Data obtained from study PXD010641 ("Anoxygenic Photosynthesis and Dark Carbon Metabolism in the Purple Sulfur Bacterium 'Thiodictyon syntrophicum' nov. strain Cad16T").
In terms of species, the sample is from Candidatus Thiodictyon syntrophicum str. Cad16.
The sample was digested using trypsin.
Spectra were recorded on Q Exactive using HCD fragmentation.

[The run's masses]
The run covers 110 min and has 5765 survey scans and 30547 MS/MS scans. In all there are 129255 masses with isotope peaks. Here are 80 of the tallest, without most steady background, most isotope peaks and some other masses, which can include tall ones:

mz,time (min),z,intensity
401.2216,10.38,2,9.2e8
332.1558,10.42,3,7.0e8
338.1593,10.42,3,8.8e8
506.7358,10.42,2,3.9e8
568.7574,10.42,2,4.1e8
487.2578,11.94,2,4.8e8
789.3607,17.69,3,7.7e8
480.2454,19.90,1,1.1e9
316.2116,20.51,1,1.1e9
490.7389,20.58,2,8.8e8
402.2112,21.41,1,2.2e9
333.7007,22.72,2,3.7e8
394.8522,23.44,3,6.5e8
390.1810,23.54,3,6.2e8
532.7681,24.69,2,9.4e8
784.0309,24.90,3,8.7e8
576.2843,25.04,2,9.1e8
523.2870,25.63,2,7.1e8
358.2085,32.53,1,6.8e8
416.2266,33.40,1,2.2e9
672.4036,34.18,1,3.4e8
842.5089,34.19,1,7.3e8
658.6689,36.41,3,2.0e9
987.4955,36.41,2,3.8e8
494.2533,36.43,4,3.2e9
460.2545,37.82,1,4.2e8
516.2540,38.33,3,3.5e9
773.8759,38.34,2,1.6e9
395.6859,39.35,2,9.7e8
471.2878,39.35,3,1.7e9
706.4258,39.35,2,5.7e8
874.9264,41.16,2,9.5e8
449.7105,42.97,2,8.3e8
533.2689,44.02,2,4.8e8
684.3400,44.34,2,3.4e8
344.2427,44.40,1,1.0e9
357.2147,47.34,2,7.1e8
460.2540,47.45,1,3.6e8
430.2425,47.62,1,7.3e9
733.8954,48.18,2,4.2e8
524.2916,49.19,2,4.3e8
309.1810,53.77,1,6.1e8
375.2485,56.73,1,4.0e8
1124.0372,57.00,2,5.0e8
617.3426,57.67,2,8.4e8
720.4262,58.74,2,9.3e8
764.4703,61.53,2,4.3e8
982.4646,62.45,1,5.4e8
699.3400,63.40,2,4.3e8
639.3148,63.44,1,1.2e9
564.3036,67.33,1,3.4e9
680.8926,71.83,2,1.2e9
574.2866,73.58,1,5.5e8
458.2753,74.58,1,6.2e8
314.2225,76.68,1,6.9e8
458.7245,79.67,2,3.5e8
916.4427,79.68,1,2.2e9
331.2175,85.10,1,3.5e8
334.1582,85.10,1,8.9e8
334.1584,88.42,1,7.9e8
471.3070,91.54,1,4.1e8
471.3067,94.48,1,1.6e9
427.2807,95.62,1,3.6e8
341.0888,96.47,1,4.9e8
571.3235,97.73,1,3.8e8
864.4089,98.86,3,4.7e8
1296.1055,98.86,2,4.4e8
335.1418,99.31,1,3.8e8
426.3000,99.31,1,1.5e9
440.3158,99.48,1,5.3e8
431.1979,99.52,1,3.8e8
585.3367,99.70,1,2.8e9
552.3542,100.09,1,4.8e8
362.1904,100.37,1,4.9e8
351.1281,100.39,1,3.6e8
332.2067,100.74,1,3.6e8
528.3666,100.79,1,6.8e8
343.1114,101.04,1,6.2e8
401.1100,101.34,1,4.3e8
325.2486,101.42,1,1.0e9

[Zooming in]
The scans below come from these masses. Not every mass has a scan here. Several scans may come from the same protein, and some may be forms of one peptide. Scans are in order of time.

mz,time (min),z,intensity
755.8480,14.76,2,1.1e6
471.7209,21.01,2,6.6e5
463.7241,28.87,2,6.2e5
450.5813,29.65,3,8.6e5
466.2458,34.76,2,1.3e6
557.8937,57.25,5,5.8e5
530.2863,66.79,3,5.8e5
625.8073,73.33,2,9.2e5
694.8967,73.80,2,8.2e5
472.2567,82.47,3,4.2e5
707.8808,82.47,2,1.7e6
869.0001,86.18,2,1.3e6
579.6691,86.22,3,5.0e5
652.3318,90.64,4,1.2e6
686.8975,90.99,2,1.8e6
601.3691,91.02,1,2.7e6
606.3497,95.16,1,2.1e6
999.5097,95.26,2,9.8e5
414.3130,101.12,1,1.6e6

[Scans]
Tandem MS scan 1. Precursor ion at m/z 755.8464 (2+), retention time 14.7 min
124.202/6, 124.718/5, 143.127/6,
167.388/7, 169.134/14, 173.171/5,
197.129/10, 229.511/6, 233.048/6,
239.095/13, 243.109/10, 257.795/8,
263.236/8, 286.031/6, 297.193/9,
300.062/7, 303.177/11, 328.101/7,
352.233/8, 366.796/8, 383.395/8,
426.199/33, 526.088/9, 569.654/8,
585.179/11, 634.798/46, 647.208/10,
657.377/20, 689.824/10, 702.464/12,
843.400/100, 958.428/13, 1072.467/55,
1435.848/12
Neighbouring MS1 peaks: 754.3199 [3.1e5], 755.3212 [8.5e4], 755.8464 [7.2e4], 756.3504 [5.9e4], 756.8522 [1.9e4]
Ion assignments: 303.18 -> y2, 843.40 -> y7, 958.43 -> y8, 1072.47 -> y9, 634.80 -> y11^2, 243.11 -> b3, 689.82 -> y12-H2O^2, 169.13 -> int. PV-CO, 197.13 -> int. PV, 426.20 -> int. PVND
Peptide matches:
  GGQPVNDPNAEEQR 0.90
Protein: Chaperone protein ClpB (clpB, A0A2K8U632, Candidatus Thiodictyon)

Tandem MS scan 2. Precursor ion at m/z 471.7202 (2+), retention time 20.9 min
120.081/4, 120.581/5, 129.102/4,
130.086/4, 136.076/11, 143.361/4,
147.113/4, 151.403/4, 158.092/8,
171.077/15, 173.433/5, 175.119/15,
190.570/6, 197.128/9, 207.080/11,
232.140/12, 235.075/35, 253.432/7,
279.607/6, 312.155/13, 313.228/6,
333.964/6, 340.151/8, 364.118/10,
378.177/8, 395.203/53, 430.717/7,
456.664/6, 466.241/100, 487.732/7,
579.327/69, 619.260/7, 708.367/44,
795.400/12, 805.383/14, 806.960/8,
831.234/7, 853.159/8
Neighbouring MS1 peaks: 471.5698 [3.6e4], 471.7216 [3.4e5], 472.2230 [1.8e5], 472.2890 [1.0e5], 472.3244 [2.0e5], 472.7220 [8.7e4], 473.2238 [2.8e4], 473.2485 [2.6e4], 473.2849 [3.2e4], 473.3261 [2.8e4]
Ion assignments: 175.12 -> y1, 232.14 -> y2, 395.20 -> y3, 466.24 -> y4, 579.33 -> y5, 708.37 -> y6, 795.40 -> y7, 235.08 -> b2, 364.12 -> b3, 158.09 -> y1-NH3, 378.18 -> y3-NH3, 171.08 -> b2-CH4SO, 207.08 -> a2, 136.08 -> Imm-Y
Peptide matches:
  M[+15.9949]SELAYGR 0.99
Protein: Chaperone protein ClpB (clpB, A0A2K8U632, Candidatus Thiodictyon)

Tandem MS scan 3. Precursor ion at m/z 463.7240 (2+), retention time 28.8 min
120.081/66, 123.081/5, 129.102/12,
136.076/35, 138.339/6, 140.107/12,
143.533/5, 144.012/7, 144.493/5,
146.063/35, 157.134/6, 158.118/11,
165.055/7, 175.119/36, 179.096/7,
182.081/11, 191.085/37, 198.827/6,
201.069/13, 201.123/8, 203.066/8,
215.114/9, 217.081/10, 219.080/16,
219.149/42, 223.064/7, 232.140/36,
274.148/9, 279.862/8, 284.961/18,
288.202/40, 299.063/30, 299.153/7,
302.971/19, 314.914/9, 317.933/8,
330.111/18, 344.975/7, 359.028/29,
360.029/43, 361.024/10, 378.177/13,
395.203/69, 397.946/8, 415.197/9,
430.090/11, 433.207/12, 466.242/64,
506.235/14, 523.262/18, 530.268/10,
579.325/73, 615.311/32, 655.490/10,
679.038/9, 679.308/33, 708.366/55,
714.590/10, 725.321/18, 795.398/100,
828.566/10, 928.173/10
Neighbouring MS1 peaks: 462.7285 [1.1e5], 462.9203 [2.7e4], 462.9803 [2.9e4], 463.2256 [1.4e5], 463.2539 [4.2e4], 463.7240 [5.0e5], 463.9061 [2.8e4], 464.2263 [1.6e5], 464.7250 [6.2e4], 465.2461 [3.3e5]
Against scan 2, this peptide measures about 15.99 Da lighter. The peaks in common include scan 2's y1, y2, y3, y4, y5, y6 and y7. Moved by the same mass: scan 2's b2 to 219.08.
Ion assignments: 175.12 -> y1, 232.14 -> y2, 395.20 -> y3, 466.24 -> y4, 579.33 -> y5, 708.37 -> y6, 795.40 -> y7, 219.08 -> b2, 215.11 -> y2-NH3, 378.18 -> y3-NH3, 201.07 -> b2-H2O, 330.11 -> b3-H2O, 191.09 -> a2, 217.08 -> int. SE, 136.08 -> Imm-Y
Peptide matches:
  MSELAYGR 0.99
Protein: Chaperone protein ClpB (clpB, A0A2K8U632, Candidatus Thiodictyon)

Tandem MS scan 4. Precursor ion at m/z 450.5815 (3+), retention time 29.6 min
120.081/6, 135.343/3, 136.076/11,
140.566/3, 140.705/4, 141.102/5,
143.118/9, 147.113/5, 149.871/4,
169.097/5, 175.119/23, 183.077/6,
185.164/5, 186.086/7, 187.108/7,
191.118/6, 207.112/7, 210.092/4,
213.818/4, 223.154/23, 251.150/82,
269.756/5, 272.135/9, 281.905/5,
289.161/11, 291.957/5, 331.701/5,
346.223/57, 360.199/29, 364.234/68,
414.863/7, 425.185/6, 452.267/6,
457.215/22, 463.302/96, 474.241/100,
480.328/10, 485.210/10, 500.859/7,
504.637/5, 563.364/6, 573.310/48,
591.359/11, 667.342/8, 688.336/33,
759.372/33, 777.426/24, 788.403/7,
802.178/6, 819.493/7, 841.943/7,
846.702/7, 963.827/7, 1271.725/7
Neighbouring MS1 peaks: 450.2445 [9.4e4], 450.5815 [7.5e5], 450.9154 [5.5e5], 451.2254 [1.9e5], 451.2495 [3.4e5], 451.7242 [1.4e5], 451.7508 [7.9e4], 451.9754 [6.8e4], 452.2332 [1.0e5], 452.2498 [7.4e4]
Ion assignments: 175.12 -> y1, 289.16 -> y2, 360.20 -> y3, 474.24 -> y4, 573.31 -> y5, 688.34 -> y6, 759.37 -> y7, 251.15 -> b2, 364.23 -> b3, 463.30 -> b4, 591.36 -> b5, 331.70 -> b6^2, 777.43 -> b7, 272.14 -> y2-NH3, 457.22 -> y4-NH3, 346.22 -> b3-H2O, 223.15 -> a2, 563.36 -> a5, 186.09 -> int. NA
Peptide matches:
  HLLVQADVNANR 0.99
Protein: Chaperone protein ClpB (clpB, A0A2K8U632, Candidatus Thiodictyon)

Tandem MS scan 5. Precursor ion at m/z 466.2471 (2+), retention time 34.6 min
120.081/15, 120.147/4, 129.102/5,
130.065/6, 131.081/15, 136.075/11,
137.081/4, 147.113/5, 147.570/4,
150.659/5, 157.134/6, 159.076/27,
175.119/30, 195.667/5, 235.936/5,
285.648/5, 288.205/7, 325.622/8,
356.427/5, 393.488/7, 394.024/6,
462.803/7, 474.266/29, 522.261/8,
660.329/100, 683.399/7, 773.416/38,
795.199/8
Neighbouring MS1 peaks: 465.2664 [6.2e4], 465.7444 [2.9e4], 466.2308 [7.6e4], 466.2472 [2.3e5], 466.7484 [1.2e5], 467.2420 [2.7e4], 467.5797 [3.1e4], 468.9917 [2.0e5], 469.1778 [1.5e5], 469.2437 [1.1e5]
Ion assignments: 175.12 -> y1, 474.27 -> y4, 660.33 -> y6, 773.42 -> y7, 159.08 -> b2, 131.08 -> a2
Peptide matches:
  SALGEALDR 0.99
Protein: Chaperone protein ClpB (clpB, A0A2K8U632, Candidatus Thiodictyon)

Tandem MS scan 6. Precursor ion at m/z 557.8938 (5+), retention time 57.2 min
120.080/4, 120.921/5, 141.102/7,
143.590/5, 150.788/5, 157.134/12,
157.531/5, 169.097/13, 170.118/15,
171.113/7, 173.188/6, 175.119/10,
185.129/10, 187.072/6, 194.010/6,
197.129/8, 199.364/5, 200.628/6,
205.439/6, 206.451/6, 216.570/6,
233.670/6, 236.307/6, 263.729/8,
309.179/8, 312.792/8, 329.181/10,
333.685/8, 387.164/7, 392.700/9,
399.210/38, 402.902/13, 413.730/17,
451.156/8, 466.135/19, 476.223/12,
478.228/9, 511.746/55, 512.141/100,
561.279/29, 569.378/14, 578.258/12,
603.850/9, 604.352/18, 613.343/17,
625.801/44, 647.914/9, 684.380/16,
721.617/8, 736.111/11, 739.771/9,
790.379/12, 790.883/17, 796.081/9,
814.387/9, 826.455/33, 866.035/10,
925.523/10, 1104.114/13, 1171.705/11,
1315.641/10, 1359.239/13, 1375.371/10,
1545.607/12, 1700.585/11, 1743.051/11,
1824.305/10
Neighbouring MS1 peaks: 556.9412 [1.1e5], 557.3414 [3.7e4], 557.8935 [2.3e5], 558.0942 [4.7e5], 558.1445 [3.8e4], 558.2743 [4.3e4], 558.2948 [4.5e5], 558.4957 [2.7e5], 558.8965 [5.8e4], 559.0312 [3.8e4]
Ion assignments: 175.12 -> y1, 399.21 -> y3, 613.34 -> y5, 684.38 -> y6, 826.46 -> y8, 413.73 -> y8^2, 925.52 -> y9, 309.18 -> y9^3, 603.85 -> y12^2, 402.90 -> y12^3, 578.26 -> b4, 814.39 -> b6, 476.22 -> b7^2, 511.75 -> b8^2, 561.28 -> b9^2, 625.80 -> b10^2, 790.38 -> b13^2, 333.69 -> y6-H2O^2, 790.88 -> b13^2 isotope
Peptide matches:
  ERYEVHHAVEITDPAIVAAATLSHR 0.99
Protein: Chaperone protein ClpB (clpB, A0A2K8U632, Candidatus Thiodictyon)

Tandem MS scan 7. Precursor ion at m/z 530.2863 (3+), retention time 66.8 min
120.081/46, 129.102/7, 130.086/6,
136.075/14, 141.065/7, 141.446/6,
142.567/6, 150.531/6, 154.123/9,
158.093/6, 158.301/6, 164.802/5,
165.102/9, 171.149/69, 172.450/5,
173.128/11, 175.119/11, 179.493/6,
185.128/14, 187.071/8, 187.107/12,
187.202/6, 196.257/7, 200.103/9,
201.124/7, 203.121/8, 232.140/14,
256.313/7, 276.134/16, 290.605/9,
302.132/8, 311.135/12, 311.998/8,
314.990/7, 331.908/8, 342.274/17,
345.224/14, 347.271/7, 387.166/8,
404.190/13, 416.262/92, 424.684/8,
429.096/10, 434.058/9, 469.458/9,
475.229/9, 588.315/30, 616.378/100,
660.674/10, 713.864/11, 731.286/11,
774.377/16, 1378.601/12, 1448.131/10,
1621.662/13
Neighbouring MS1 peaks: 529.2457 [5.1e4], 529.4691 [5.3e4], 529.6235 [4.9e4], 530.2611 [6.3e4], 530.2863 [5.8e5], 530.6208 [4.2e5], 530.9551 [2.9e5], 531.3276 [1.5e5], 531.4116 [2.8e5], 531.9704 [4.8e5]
Ion assignments: 175.12 -> y1, 232.14 -> y2, 345.22 -> y3, 416.26 -> y4, 616.38 -> y6, 276.13 -> b2, 404.19 -> b3, 475.23 -> b4, 588.32 -> b5, 774.38 -> b7, 158.09 -> y1-NH3, 387.17 -> b3-NH3, 173.13 -> int. SL-CO, 185.13 -> int. AL, 187.07 -> int. AD, 200.10 -> int. QA, 201.12 -> int. SL, 120.08 -> Imm-F
Peptide matches:
  FQQALADAQSLALGR 0.99
Protein: Chaperone protein ClpB (clpB, A0A2K8U632, Candidatus Thiodictyon)

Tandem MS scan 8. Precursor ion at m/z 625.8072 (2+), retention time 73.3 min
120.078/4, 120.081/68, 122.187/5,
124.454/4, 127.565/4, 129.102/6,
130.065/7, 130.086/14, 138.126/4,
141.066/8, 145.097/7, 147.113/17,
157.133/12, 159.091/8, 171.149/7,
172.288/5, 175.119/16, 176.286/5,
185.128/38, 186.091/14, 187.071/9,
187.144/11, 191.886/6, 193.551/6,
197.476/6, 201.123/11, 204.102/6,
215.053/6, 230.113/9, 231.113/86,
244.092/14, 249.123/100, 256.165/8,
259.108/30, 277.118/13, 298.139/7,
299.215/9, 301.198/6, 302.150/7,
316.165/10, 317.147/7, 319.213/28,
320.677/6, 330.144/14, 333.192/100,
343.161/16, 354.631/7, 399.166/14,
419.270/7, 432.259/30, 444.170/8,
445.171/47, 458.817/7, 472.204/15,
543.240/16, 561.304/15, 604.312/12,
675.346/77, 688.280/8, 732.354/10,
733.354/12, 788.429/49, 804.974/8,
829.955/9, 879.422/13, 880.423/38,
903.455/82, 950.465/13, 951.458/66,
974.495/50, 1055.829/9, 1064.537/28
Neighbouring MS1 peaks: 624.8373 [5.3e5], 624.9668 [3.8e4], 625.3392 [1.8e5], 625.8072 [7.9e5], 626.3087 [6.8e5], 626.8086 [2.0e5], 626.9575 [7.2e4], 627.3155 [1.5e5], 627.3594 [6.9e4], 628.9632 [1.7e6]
Ion assignments: 147.11 -> y1, 333.19 -> y2, 432.26 -> y3, 561.30 -> y4, 675.35 -> y5, 788.43 -> y6, 903.46 -> y7, 974.50 -> y8, 277.12 -> b2, 129.10 -> y1-H2O, 130.09 -> y1-NH3, 316.17 -> y2-NH3, 259.11 -> b2-H2O, 330.14 -> b3-H2O, 445.17 -> b4-H2O, 249.12 -> a2, 187.07 -> int. AD, 244.09 -> int. NE, 343.16 -> int. DLN, 472.20 -> int. DLNE, 120.08 -> Imm-F, 159.09 -> Imm-W
Peptide matches:
  EFADLNEVWK 0.99
Protein: Chaperone protein ClpB (clpB, A0A2K8U632, Candidatus Thiodictyon)

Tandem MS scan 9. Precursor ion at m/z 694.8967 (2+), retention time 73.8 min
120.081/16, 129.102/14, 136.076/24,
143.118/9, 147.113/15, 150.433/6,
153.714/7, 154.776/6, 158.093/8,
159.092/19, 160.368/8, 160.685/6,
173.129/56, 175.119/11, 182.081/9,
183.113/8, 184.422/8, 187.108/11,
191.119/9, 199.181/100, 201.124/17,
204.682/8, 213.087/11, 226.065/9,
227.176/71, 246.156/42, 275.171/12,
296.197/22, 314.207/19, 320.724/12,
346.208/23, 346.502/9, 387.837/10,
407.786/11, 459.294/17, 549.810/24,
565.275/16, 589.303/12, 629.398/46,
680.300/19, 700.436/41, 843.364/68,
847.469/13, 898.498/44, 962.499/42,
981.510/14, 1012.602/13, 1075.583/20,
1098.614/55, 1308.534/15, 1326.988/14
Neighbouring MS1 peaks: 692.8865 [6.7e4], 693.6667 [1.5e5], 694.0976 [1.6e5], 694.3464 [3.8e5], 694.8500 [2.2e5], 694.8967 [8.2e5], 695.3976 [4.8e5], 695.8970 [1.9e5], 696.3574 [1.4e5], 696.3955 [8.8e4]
Ion assignments: 147.11 -> y1, 275.17 -> y3, 346.21 -> y4, 459.29 -> y5, 629.40 -> y7, 700.44 -> y8, 847.47 -> y9, 962.50 -> y10, 1075.58 -> y11, 227.18 -> b2, 314.21 -> b3, 129.10 -> y1-H2O, 201.12 -> y2-NH3, 898.50 -> y10-CH4SO, 1098.61 -> y12-CH4SO, 296.20 -> b3-H2O, 199.18 -> a2
Peptide matches:
  LLSLDM[+15.9949]AGLIAGAK 0.99
Protein: Chaperone protein ClpB (clpB, A0A2K8U632, Candidatus Thiodictyon)

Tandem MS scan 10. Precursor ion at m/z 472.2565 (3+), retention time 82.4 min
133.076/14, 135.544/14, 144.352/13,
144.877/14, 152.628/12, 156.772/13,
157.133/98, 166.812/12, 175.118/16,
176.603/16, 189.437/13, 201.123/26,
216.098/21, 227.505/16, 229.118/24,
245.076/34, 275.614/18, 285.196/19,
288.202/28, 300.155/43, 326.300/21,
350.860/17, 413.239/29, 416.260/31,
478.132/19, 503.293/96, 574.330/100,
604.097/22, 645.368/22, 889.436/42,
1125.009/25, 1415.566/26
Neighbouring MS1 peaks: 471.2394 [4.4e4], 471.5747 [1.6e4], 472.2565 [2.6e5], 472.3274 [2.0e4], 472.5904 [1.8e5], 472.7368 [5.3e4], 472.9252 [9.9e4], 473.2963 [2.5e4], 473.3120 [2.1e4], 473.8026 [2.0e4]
Ion assignments: 175.12 -> y1, 288.20 -> y2, 416.26 -> y3, 503.29 -> y4, 574.33 -> y5, 645.37 -> y6, 889.44 -> y8, 300.16 -> b3, 413.24 -> b4, 157.13 -> a2, 201.12 -> int. ID-CO, 216.10 -> int. SQ, 229.12 -> int. ID, 245.08 -> int. DE
Peptide matches:
  AIDLIDEAASQLR 0.99
Protein: Chaperone protein ClpB (clpB, A0A2K8U632, Candidatus Thiodictyon)

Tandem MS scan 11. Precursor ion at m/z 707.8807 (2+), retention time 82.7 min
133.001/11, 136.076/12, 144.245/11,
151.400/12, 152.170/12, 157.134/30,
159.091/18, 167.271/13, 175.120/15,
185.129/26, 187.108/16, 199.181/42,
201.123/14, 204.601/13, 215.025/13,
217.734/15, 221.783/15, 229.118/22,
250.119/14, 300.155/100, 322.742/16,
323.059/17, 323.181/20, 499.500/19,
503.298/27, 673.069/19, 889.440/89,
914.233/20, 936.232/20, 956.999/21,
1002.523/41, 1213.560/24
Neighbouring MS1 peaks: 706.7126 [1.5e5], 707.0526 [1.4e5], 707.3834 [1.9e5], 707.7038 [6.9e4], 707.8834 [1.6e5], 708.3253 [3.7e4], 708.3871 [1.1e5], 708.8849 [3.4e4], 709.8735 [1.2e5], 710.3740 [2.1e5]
The same neutral mass as scan 10, at another charge and at about the same time. Shared peaks include that scan's b3, y1, y4 and y8.
Ion assignments: 175.12 -> y1, 503.30 -> y4, 889.44 -> y8, 1002.52 -> y9, 185.13 -> b2, 300.16 -> b3, 157.13 -> a2, 201.12 -> int. ID-CO, 229.12 -> int. ID
Peptide matches:
  AIDLIDEAASQLR 0.99
Protein: Chaperone protein ClpB (clpB, A0A2K8U632, Candidatus Thiodictyon)

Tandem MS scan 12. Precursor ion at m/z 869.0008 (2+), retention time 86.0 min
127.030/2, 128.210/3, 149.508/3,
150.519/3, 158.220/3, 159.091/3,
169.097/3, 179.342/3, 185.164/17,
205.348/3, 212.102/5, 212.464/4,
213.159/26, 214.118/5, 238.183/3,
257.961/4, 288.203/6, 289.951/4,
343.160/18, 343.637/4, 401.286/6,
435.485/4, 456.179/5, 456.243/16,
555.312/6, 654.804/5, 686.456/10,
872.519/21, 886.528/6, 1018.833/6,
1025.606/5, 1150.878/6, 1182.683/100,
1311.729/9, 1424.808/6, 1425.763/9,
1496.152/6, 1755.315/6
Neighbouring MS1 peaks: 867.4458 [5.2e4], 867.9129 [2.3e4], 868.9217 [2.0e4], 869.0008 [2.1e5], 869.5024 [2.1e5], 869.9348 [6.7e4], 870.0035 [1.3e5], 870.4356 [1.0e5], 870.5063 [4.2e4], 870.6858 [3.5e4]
Ion assignments: 288.20 -> y2, 401.29 -> y3, 686.46 -> y6, 872.52 -> y8, 1182.68 -> y11, 1311.73 -> y12, 1425.76 -> y13, 213.16 -> b2, 555.31 -> b5, 185.16 -> a2, 212.10 -> int. PN, 214.12 -> int. VN, 343.16 -> int. VNE, 456.24 -> int. LVNE
Peptide matches:
  VLVNEPNVADTIAILR 0.99
Protein: Chaperone protein ClpB (clpB, A0A2K8U632, Candidatus Thiodictyon)

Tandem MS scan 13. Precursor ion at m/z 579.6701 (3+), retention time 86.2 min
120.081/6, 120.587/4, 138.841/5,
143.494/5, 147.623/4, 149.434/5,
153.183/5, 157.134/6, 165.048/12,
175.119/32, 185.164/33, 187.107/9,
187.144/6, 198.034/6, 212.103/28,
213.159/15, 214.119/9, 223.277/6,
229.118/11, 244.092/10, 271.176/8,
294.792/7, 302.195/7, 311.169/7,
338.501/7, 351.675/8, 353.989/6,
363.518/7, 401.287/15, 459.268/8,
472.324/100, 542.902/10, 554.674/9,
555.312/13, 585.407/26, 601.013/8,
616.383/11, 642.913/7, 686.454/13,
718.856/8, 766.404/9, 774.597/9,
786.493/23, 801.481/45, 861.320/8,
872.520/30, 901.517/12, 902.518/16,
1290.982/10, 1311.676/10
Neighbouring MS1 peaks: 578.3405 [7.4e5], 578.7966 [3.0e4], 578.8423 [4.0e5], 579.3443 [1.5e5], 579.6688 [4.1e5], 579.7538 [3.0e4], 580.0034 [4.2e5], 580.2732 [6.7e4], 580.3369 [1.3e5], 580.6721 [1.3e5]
The same neutral mass as scan 12, at another charge and at about the same time. Recurring here: that scan's b2, b5, y3, y6 and y8.
Ion assignments: 175.12 -> y1, 401.29 -> y3, 472.32 -> y4, 585.41 -> y5, 686.45 -> y6, 801.48 -> y7, 872.52 -> y8, 213.16 -> b2, 555.31 -> b5, 766.40 -> b7, 271.18 -> y2-NH3, 185.16 -> a2, 212.10 -> int. PN, 214.12 -> int. VN, 244.09 -> int. NE, 311.17 -> int. PNV
Peptide matches:
  VLVNEPNVADTIAILR 0.99
Protein: Chaperone protein ClpB (clpB, A0A2K8U632, Candidatus Thiodictyon)

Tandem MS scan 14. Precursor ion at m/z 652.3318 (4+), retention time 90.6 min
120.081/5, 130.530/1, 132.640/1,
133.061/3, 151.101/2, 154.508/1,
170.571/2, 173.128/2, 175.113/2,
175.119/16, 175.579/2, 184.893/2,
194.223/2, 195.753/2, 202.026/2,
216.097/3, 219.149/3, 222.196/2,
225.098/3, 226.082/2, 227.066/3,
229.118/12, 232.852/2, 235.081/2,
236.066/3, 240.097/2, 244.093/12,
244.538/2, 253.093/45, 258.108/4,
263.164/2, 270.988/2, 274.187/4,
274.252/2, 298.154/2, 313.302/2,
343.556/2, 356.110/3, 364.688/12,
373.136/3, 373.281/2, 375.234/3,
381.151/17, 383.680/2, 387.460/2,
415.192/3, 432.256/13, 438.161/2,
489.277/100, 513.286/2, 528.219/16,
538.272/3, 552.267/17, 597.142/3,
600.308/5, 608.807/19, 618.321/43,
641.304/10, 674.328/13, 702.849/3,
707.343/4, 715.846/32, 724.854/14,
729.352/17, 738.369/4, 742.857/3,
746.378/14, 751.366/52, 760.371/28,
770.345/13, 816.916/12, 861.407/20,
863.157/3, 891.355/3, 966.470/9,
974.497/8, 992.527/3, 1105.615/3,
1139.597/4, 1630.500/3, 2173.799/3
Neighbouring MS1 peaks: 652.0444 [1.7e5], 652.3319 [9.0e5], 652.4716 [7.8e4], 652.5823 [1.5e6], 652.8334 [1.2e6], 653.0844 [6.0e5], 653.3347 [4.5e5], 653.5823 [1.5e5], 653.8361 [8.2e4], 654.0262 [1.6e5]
Ion assignments: 175.12 -> y1, 274.19 -> y2, 375.23 -> y3, 432.26 -> y4, 489.28 -> y5, 618.32 -> y6, 746.38 -> y7, 861.41 -> y8, 974.50 -> y9, 253.09 -> b2, 381.15 -> b3, 528.22 -> b4, 641.30 -> b5, 770.35 -> b6, 966.47 -> b8, 552.27 -> b9^2, 608.81 -> b10^2, 674.33 -> b11^2, 724.85 -> b12^2, 760.37 -> b13^2, 816.92 -> b14^2, 600.31 -> y6-H2O, 729.35 -> y7-NH3, 364.69 -> y7-H2O^2, 235.08 -> b2-H2O, 715.85 -> b12-H2O^2, 751.37 -> b13-H2O^2, 225.10 -> a2, 216.10 -> int. GGT, 229.12 -> int. LD, 240.10 -> int. QE-H2O, 244.09 -> int. DQ, 258.11 -> int. QE, 373.14 -> int. DQE, 120.08 -> Imm-F
Peptide matches:
  DHQFIEPVHLMTALLDQEGGTVR 0.99
Protein: Chaperone protein ClpB (clpB, A0A2K8U632, Candidatus Thiodictyon)

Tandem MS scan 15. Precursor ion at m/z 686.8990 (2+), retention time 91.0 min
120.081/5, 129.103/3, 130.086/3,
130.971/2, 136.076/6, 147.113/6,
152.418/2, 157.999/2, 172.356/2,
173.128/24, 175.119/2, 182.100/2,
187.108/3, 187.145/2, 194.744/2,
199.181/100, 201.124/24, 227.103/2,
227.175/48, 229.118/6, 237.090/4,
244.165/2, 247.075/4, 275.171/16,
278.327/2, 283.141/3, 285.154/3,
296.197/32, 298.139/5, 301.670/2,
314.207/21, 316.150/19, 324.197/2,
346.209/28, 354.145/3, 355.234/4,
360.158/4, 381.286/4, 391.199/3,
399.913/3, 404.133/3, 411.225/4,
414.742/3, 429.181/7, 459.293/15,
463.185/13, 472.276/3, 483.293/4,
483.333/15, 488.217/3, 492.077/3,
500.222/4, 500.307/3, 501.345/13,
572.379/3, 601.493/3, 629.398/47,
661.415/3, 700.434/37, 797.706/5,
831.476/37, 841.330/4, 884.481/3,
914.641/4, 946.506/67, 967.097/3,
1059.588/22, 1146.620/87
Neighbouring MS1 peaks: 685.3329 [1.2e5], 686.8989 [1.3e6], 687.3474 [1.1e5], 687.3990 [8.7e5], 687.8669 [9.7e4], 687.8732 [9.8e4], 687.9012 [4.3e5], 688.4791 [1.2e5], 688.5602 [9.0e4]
Compared with scan 9, this peptide measures about 16.00 Da lighter. Shared peaks include scan 9's b2, b3, y1, y3, y4, y5, y7 and y8. Shifted by that mass: that scan's y9 to 831.48, y10 to 946.51, y11 to 1059.59.
Ion assignments: 147.11 -> y1, 275.17 -> y3, 346.21 -> y4, 459.29 -> y5, 572.38 -> y6, 629.40 -> y7, 700.43 -> y8, 831.48 -> y9, 946.51 -> y10, 1059.59 -> y11, 1146.62 -> y12, 227.18 -> b2, 314.21 -> b3, 129.10 -> y1-H2O, 130.09 -> y1-NH3, 201.12 -> y2-NH3, 296.20 -> b3-H2O, 199.18 -> a2, 229.12 -> int. LD, 247.08 -> int. DM, 298.14 -> int. SLD-H2O, 316.15 -> int. SLD, 355.23 -> int. AGLI, 360.16 -> int. LDM
Peptide matches:
  LLSLDMAGLIAGAK 0.99
Protein: Chaperone protein ClpB (clpB, A0A2K8U632, Candidatus Thiodictyon)

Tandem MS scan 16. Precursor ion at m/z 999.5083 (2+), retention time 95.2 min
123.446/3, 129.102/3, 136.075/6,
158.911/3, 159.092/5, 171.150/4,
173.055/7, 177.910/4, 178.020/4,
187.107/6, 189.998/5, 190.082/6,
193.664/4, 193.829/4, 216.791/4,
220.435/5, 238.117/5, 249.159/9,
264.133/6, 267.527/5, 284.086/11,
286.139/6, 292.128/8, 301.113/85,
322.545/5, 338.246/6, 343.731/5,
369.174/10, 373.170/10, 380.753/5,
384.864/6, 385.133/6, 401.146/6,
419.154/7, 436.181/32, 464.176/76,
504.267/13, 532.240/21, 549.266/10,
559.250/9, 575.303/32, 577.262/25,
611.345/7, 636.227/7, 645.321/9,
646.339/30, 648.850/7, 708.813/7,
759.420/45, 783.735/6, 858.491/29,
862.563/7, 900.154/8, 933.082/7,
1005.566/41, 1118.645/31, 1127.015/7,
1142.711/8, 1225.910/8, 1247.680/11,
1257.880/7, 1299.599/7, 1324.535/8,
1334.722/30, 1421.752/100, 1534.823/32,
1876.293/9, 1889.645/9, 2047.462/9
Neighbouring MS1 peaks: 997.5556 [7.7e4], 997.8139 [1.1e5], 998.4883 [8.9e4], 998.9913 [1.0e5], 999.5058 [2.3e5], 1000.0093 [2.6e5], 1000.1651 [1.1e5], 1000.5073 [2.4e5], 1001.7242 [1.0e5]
Ion assignments: 504.27 -> y4, 575.30 -> y5, 646.34 -> y6, 759.42 -> y7, 858.49 -> y8, 1005.57 -> y9, 1118.65 -> y10, 1247.68 -> y11, 1334.72 -> y12, 1421.75 -> y13, 1534.82 -> y14, 173.06 -> b2, 301.11 -> b3, 464.18 -> b4, 577.26 -> b5, 129.10 -> y1-H2O, 373.17 -> y3-H2O, 284.09 -> b3-NH3, 559.25 -> b5-H2O, 436.18 -> a4, 549.27 -> a5, 264.13 -> int. QY-CO, 292.13 -> int. QY, 136.08 -> Imm-Y
Peptide matches:
  GDQYISSELFVLAALEDK 0.99
Protein: Chaperone protein ClpB (clpB, A0A2K8U632, Candidatus Thiodictyon)

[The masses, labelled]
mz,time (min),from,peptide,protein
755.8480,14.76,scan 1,GGQPVNDPNAEEQR,clpB
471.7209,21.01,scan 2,M[+15.9949]SELAYGR,clpB
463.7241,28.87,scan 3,MSELAYGR,clpB
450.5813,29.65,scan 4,HLLVQADVNANR,clpB
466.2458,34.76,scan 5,SALGEALDR,clpB
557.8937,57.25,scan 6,ERYEVHHAVEITDPAIVAAATLSHR,clpB
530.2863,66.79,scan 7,FQQALADAQSLALGR,clpB
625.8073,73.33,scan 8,EFADLNEVWK,clpB
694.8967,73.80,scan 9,LLSLDM[+15.9949]AGLIAGAK,clpB
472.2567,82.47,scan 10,AIDLIDEAASQLR,clpB
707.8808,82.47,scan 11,AIDLIDEAASQLR,clpB
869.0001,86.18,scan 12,VLVNEPNVADTIAILR,clpB
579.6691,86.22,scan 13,VLVNEPNVADTIAILR,clpB
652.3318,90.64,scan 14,DHQFIEPVHLMTALLDQEGGTVR,clpB
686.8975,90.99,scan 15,LLSLDMAGLIAGAK,clpB
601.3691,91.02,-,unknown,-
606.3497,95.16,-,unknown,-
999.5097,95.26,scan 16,GDQYISSELFVLAALEDK,clpB
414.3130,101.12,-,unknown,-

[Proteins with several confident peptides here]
- Scans 1, 2, 3, 4, 5, 6, 7, 8, 9, 10, 11, 12, 13, 14, 15 and 16: 12 peptides of Chaperone protein ClpB (clpB, A0A2K8U632, Candidatus Thiodictyon). These scans cover residues 10-59, 62-70, 103-120, 146-159, 238-251, 337-352, 356-380, 391-403, 455-464 and 499-506 of its 866 residues.